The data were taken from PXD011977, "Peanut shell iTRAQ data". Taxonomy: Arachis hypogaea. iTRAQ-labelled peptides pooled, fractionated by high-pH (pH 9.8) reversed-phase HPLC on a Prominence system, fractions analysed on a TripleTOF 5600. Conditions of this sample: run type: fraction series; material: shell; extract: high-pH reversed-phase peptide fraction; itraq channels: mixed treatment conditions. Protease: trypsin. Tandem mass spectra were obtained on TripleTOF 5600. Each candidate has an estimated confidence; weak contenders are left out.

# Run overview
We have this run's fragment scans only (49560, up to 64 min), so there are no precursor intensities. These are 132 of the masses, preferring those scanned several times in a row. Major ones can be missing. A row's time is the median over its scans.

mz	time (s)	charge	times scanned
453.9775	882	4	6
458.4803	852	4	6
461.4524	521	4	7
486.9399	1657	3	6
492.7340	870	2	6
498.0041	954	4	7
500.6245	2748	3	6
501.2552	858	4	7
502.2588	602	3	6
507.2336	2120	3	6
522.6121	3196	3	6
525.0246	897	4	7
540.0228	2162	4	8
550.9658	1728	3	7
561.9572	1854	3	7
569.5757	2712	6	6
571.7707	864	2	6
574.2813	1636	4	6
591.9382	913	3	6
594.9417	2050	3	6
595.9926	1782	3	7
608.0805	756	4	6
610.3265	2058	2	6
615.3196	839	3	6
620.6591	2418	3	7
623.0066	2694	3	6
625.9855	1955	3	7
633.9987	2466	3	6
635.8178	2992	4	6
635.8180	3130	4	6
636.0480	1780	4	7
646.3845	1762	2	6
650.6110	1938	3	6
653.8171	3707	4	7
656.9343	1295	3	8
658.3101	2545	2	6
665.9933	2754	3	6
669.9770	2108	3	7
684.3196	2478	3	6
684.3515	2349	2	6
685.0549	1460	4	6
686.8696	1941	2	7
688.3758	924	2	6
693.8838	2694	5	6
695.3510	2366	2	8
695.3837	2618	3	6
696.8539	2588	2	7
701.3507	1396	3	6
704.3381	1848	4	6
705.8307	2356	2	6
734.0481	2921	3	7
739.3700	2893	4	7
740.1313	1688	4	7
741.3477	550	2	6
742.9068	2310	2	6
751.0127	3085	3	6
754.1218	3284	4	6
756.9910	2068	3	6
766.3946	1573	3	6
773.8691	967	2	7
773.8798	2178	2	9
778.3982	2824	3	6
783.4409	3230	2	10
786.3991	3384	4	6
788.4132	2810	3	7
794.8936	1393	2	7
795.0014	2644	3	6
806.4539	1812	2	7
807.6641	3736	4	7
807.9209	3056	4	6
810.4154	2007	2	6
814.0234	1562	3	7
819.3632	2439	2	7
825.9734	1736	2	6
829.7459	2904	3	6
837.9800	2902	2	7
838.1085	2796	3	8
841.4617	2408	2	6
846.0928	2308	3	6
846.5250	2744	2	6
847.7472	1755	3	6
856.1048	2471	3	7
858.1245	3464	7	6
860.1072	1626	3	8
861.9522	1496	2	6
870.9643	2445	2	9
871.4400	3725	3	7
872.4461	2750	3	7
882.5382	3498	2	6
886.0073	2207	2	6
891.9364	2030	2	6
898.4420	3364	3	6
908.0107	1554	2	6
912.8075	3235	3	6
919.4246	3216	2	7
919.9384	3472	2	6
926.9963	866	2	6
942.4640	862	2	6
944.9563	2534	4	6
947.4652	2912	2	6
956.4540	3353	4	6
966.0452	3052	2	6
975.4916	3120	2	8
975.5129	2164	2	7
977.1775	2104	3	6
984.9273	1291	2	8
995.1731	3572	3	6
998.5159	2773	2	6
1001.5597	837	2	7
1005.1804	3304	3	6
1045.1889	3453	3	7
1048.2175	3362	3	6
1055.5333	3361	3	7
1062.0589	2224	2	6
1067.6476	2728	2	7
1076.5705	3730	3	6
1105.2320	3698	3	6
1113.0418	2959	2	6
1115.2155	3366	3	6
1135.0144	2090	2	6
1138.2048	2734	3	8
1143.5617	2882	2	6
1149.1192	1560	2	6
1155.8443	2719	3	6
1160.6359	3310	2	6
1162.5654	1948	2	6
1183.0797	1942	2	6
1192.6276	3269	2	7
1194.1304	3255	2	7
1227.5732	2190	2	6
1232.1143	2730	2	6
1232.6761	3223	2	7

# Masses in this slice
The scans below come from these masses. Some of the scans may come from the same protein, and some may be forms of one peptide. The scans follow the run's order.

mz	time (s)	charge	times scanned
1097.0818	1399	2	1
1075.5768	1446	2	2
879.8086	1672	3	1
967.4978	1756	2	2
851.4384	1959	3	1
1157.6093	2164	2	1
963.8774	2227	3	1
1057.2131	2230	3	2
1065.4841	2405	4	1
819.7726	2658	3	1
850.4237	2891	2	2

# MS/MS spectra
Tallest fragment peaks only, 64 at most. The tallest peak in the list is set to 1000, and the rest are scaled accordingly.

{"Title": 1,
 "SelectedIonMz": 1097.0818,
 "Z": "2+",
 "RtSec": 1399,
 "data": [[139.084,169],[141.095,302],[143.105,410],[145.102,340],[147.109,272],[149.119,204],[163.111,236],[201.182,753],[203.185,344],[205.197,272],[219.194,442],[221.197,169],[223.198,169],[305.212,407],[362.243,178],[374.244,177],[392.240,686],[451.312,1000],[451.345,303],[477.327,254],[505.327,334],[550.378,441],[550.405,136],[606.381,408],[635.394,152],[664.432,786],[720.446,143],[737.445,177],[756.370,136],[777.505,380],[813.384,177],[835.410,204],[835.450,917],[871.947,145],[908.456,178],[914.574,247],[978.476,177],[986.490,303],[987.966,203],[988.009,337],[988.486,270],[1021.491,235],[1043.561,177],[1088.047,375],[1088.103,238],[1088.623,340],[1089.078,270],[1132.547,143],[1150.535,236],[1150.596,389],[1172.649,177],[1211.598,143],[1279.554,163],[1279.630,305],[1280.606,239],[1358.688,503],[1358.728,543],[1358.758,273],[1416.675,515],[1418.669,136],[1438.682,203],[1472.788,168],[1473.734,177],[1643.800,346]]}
Match: (itraq8)-SLTNDWEEHLNVK(itraq8)
ID confidence: 99%
Labelled peaks: 305.212: cleaved tag | 392.240: b1 | 451.312: y1 | 477.327: a2 | 505.327: b2 | 550.378: y2 | 606.381: b3 | 664.432: y3 | 720.446: b4 | 756.370: b10-H2O++ | 777.505: y4 | 813.384: b11-H2O++ | 835.450: b5 | 871.947: b12++ | 914.574: y5 | 1021.491: b6 | 1088.103: precursor-H2O++ | 1088.623: precursor-H2O++ iso1 | 1132.547: b7-H2O | 1150.596: b7 | 1172.649: y7 | 1279.630: b8 | 1358.728: y8 | 1416.675: b9 | 1473.734: y9 | 1643.800: b11

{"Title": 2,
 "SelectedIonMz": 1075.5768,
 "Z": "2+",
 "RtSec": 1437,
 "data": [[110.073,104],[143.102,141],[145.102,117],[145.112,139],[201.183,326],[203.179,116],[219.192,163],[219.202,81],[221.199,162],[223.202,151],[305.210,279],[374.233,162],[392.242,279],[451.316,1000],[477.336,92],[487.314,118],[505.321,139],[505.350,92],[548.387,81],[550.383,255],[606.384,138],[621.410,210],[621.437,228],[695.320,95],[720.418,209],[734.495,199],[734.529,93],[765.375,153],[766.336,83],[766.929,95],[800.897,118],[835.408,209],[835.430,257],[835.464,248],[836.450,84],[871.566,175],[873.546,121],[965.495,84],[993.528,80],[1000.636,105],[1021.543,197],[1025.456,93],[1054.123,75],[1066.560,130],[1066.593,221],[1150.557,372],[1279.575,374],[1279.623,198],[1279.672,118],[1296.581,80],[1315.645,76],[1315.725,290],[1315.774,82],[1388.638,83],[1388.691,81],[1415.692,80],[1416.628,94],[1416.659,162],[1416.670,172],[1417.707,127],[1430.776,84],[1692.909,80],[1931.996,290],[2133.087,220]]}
Match: (itraq8)-SLTNDWEEHLAVK(itraq8)
ID confidence: 99%
Labelled peaks: 110.073: imm. H | 305.210: cleaved tag | 392.242: b1 | 451.316: y1 | 477.336: a2 | 487.314: b2-H2O | 505.321: b2 | 550.383: y2 | 606.384: b3 | 621.437: y3 | 720.418: b4 | 734.495: y4 | 765.375: b10++ | 800.897: b11++ | 835.430: b5 | 871.566: y5 | 993.528: a6 | 1000.636: y6 | 1021.543: b6 | 1066.593: precursor-H2O++ | 1150.557: b7 | 1279.623: b8 | 1315.725: y8 | 1416.670: b9 | 1430.776: y9

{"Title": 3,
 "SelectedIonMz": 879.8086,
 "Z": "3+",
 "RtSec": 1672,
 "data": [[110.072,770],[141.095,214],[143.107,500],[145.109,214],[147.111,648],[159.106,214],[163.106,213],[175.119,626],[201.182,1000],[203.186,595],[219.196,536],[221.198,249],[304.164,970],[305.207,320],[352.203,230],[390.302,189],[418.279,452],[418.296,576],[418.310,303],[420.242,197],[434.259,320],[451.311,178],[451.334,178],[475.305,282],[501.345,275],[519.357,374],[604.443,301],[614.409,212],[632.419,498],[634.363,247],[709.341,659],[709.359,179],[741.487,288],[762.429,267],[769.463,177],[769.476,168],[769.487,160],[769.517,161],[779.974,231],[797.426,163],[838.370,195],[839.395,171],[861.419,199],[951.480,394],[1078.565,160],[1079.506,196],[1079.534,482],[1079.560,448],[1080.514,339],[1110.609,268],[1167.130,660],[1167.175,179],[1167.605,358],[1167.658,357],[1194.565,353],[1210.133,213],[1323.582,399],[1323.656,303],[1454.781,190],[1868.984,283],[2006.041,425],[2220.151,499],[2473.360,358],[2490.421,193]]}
Match: (itraq8)-ITLHLK(itraq8)EDQLEYLEER
ID confidence: 99%
Labelled peaks: 110.072: imm. H | 175.119: y1 | 304.164: y2 | 305.207: cleaved tag | 352.203: int TLH | 390.302: a1 | 418.296: b1 | 604.443: a3 | 614.409: b3-H2O | 632.419: b3 | 709.359: y5 | 741.487: a4 | 769.487: b4 | 779.974: b8++ | 951.480: y7 | 1079.534: y8 | 1110.609: y15++ | 1167.658: b14++ | 1194.565: y9 | 1323.582: y10 | 1868.984: y12 | 2006.041: y13 | 2220.151: y15

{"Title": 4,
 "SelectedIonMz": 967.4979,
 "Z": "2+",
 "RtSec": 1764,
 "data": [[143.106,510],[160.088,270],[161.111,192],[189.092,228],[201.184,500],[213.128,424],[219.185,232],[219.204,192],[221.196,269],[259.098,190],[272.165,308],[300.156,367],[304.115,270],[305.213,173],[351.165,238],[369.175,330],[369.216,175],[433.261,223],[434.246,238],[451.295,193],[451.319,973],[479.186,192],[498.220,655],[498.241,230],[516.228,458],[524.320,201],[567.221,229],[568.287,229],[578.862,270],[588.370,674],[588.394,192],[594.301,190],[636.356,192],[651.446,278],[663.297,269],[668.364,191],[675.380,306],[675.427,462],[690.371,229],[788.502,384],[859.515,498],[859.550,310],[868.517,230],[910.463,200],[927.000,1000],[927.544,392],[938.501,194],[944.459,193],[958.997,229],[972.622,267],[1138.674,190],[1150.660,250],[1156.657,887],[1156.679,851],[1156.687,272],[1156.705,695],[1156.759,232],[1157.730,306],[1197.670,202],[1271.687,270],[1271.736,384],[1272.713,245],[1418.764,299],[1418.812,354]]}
Match: (ac)-AVSSEFDPSLALSHK(itraq8)
ID confidence: 99%
Labelled peaks: 213.128: b2 | 272.165: a3 | 300.156: b3 | 304.115: int SSE | 305.213: cleaved tag | 369.175: b4-H2O | 369.216: int PSLA | 451.319: y1 | 479.186: int SEFD | 498.220: b5-H2O | 516.228: b5 | 578.862: y8++ | 588.370: y2 | 636.356: y9++ | 663.297: b6 | 675.427: y3 | 788.502: y4 | 859.515: y5 | 958.997: precursor-NH3++ | 972.622: y6 | 1138.674: y8-H2O | 1156.705: y8 | 1271.736: y9 | 1418.812: y10

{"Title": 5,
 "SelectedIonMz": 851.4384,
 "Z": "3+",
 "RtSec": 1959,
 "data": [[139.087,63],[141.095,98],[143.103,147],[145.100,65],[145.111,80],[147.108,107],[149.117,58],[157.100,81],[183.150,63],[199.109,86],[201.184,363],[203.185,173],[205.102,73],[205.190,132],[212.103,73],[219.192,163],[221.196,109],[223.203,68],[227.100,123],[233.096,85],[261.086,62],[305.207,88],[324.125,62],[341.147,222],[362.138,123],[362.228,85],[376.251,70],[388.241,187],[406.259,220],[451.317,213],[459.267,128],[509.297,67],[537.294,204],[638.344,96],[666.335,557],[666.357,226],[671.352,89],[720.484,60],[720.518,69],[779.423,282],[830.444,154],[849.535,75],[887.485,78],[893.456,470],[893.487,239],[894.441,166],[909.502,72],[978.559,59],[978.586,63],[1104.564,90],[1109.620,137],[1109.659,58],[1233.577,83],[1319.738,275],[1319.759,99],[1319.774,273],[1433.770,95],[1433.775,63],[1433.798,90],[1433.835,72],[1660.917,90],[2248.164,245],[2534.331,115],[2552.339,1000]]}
Match: (itraq8)-TMEINPENPIMEELRK(itraq8)
ID confidence: 99%
Labelled peaks: 305.207: cleaved tag | 341.147: int NPE | 406.259: b1 | 451.317: y1 | 509.297: a2 | 537.294: b2 | 638.344: a3 | 666.335: b3 | 720.518: y3 | 779.423: b4 | 830.444: y11++ | 849.535: y4 | 887.485: y12++ | 893.456: b5 | 978.586: y5 | 1109.620: y6 | 1233.577: b8 | 1319.759: y8 | 1433.798: y9 | 2552.339: precursor

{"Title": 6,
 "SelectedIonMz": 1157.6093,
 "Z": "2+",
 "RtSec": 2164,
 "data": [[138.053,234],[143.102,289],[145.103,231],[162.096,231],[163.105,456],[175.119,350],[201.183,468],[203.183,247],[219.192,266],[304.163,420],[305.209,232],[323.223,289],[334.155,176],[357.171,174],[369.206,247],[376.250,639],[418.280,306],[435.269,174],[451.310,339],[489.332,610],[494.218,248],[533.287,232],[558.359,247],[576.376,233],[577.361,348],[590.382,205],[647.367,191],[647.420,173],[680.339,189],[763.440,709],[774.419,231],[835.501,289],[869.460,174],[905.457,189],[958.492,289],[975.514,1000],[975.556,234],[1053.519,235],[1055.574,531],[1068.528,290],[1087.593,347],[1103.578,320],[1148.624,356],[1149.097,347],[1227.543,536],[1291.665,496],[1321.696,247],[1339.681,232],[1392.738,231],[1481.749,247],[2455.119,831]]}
Match: (itraq8)-ALSATSSTTSQPDLTNLFR
ID confidence: 99%
Labelled peaks: 175.119: y1 | 305.209: cleaved tag | 376.250: b1 | 435.269: y3 | 489.332: b2 | 558.359: b3-H2O | 576.376: b3 | 647.420: b4 | 763.440: y6 | 835.501: b6 | 958.492: y8-NH3 | 975.514: y8 | 1103.578: y9 | 1148.624: precursor-H2O++ | 1149.097: precursor-NH3++ | 1291.665: y11 | 1321.696: b11-H2O | 1339.681: b11 | 1392.738: y12

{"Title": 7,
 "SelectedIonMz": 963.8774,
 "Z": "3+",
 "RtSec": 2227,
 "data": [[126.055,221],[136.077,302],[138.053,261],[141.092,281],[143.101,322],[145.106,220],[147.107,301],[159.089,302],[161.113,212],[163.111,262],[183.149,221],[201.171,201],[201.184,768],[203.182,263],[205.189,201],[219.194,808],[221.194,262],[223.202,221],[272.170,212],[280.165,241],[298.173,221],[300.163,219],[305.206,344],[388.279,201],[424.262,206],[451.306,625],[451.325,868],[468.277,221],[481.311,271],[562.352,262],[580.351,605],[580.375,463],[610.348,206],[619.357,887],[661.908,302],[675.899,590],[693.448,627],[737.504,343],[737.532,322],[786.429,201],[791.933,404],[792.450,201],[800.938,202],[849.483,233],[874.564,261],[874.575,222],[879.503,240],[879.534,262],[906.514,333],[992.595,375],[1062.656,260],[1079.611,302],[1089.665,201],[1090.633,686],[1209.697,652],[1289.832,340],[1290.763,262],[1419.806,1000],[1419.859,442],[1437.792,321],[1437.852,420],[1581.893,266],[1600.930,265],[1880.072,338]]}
Match: (itraq8)-K(itraq8)HSEFISYPISLWIEK(itraq8)
ID confidence: 99%
Labelled peaks: 136.077: imm. Y | 159.089: imm. W | 280.165: int PIS-H2O | 298.173: int PIS | 451.325: y1 | 481.311: b3++ | 562.352: y2-H2O | 580.351: y2 | 610.348: b5-H2O++ | 619.357: b5++ | 675.899: b6++ | 693.448: y3 | 737.504: b1 | 791.933: b8-H2O++ | 792.450: b8-NH3++ | 800.938: b8++ | 849.483: b9++ | 874.575: b2 | 879.534: y4 | 992.595: y5 | 1062.656: y6-NH3 | 1079.611: y6 | 1090.633: b4 | 1419.806: b7-H2O | 1437.852: b7 | 1600.930: b8 | 1880.072: b11-H2O

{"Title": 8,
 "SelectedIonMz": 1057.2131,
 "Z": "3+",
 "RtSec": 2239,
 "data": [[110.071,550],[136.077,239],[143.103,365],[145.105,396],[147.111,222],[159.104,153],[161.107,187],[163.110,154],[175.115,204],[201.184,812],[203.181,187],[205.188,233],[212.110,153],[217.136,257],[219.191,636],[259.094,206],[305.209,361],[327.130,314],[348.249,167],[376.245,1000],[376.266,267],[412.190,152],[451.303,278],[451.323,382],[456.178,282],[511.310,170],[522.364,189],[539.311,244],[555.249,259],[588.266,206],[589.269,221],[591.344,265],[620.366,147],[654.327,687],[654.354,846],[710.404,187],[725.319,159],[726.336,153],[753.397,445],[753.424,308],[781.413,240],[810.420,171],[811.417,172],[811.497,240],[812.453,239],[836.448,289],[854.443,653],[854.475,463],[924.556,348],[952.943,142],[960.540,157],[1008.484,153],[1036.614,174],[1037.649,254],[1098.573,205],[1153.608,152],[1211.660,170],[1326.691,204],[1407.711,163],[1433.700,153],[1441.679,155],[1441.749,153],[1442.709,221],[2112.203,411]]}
Match: (itraq8)-AYDVTPFLDDHPGGDEVLLTSTAK(itraq8)
ID confidence: 99%
Labelled peaks: 110.071: imm. H | 136.077: imm. Y | 305.209: cleaved tag | 327.130: int PGGD | 348.249: a1 | 376.245: b1 | 451.323: y1 | 456.178: int PGGDE | 511.310: a2 | 522.364: y2 | 539.311: b2 | 588.266: int PFLDD | 654.327: b3 | 710.404: y11-H2O++ | 725.319: int PFLDDH | 753.397: b4 | 811.497: y5 | 836.448: b5-H2O | 854.443: b5 | 924.556: y6 | 952.943: b15++ | 1008.484: b16-H2O++ | 1037.649: y7 | 1098.573: b7 | 1211.660: b8 | 1326.691: b9 | 1441.749: b10

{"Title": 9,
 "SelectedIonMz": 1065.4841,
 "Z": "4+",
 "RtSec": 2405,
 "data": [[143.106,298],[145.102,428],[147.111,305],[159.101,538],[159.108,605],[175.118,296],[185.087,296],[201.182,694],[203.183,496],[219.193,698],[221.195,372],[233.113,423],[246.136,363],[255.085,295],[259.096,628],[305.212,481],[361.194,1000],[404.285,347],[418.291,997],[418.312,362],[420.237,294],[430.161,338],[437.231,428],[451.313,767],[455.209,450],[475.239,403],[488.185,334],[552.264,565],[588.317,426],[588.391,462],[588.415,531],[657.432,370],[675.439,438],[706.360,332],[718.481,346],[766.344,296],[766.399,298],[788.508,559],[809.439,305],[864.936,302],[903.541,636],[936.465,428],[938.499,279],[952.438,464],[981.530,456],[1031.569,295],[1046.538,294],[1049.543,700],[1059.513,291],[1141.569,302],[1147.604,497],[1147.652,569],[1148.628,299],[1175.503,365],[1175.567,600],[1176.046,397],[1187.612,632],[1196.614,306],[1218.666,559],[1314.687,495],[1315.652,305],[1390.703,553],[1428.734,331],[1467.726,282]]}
Match: (itraq8)-LGLSIDEDAGDADADM(ox)PPLEDVDADAEGSK(itraq8)MEEVD
ID confidence: 70%
Close rivals: (itraq8)-LGLSIDEDAGDADADMPPLEDVDADAEGSK(itraq8)M(ox)EEVD (confidence 20%)
Labelled peaks (first sequence): 233.113: y2 | 305.212: cleaved tag | 418.291: b1 | 437.231: int PPLE | 455.209: int PLED | 552.264: int PPLED | 588.391: b3 | 657.432: b4-H2O | 675.439: b4 | 788.508: b5 | 903.541: b6 | 1141.569: y7 | 1147.604: b8 | 1175.567: y19++ | 1218.666: b9 | 1390.703: b11

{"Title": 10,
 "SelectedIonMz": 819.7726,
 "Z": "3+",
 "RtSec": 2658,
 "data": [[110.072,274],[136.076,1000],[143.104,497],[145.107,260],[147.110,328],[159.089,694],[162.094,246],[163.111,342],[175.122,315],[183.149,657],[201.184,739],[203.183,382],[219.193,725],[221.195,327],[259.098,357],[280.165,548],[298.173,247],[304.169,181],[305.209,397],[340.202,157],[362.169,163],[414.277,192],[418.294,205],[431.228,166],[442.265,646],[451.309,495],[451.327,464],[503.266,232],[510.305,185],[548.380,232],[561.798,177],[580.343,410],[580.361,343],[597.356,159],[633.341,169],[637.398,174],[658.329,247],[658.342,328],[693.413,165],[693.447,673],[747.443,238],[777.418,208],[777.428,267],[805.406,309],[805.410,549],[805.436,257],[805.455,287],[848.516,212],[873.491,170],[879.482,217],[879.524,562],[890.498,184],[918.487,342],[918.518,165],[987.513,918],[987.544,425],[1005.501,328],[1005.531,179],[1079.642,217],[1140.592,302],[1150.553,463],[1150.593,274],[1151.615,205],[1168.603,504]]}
Against scan 7, the neutral mass is about 432.31 Da lighter. Recurring here: that scan's y1, y2, y3 and y4. Shifted by that mass, divided by the ion's charge: that scan's b2 to 442.265 (b1 here), b7 to 1005.531 (b6 here), b8 to 1168.603 (b7 here), b9++ to 633.341 (b8++ here).
Match: (itraq8)-HSEFISYPISLWIEK(itraq8)
ID confidence: 99%
Labelled peaks: 110.072: imm. H | 136.076: imm. Y | 159.089: imm. W | 280.165: int PIS-H2O | 298.173: int PIS | 305.209: cleaved tag | 414.277: a1 | 442.265: b1 | 451.327: y1 | 503.266: b6++ | 580.361: y2 | 633.341: b8++ | 658.342: b3 | 693.447: y3 | 777.418: a4 | 805.410: b4 | 879.524: y4 | 890.498: a5 | 918.487: b5 | 987.513: b6-H2O | 1005.531: b6 | 1079.642: y6 | 1140.592: a7 | 1150.593: b7-H2O | 1151.615: b7-H2O iso1 | 1168.603: b7

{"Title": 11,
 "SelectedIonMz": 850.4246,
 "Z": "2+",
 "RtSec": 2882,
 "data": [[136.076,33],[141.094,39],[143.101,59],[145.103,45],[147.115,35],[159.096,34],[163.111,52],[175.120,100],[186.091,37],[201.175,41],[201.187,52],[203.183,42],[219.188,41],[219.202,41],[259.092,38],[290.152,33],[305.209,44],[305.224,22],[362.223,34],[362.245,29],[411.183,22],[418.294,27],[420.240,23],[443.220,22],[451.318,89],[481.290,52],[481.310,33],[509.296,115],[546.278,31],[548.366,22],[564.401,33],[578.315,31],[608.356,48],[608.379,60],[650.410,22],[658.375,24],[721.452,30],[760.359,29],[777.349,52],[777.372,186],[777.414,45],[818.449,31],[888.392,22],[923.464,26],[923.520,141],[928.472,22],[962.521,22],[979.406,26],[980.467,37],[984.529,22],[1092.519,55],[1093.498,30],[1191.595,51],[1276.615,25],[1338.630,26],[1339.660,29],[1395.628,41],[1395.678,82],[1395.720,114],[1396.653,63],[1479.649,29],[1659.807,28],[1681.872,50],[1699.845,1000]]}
Match: (itraq8)-GFVISDWMGIDR
ID confidence: 99%
Labelled peaks: 175.120: y1 | 290.152: y2 | 362.245: b1 | 443.220: y4-NH3 | 481.310: a2 | 509.296: b2 | 608.379: b3 | 721.452: b4 | 760.359: y6-NH3 | 777.372: y6 | 923.520: b6 | 979.406: y8 | 1092.519: y9 | 1191.595: y10 | 1338.630: y11

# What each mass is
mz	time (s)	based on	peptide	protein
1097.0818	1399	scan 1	(itraq8)-SLTNDWEEHLNVK(itraq8)	Histidine kinase/HSP90-like ATPase domain-containing protein (A0A445C2X2)
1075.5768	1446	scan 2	(itraq8)-SLTNDWEEHLAVK(itraq8)	a variant or close relative of Histidine kinase/HSP90-like ATPase domain-containing protein (A0A445C2X2)
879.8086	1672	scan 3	(itraq8)-ITLHLK(itraq8)EDQLEYLEER	Histidine kinase/HSP90-like ATPase domain-containing protein (A0A445C2X2)
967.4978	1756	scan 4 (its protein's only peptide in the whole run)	(ac)-AVSSEFDPSLALSHK(itraq8)	Uncharacterized protein (A0A445BRQ1) (rests on one peptide)
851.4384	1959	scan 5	(itraq8)-TMEINPENPIMEELRK(itraq8)	Histidine kinase/HSP90-like ATPase domain-containing protein (A0A445C2X2)
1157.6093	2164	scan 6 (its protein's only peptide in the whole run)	(itraq8)-ALSATSSTTSQPDLTNLFR	Uncharacterized protein (A0A445BUA6) (rests on one peptide)
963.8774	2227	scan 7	(itraq8)-K(itraq8)HSEFISYPISLWIEK(itraq8)	Histidine kinase/HSP90-like ATPase domain-containing protein (A0A445C2X2)
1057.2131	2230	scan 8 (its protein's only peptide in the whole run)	(itraq8)-AYDVTPFLDDHPGGDEVLLTSTAK(itraq8)	Cytochrome b5 heme-binding domain-containing protein (A0A445EHT4) (rests on one peptide)
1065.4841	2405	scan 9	(itraq8)-LGLSIDEDAGDADADM(ox)PPLEDVDADAEGSK(itraq8)MEEVD (site uncertain)	Histidine kinase/HSP90-like ATPase domain-containing protein (A0A445C2X2)
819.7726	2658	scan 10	(itraq8)-HSEFISYPISLWIEK(itraq8)	Histidine kinase/HSP90-like ATPase domain-containing protein (A0A445C2X2)
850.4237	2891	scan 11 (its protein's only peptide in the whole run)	(itraq8)-GFVISDWMGIDR	beta-glucosidase (A0A444YE88) (rests on one peptide)

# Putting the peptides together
- Scans 1, 2, 3, 5, 7, 9 and 10: 7 peptides of Histidine kinase/HSP90-like ATPase domain-containing protein (Ahy_A07g031110, A0A445C2X2) or of its close relatives.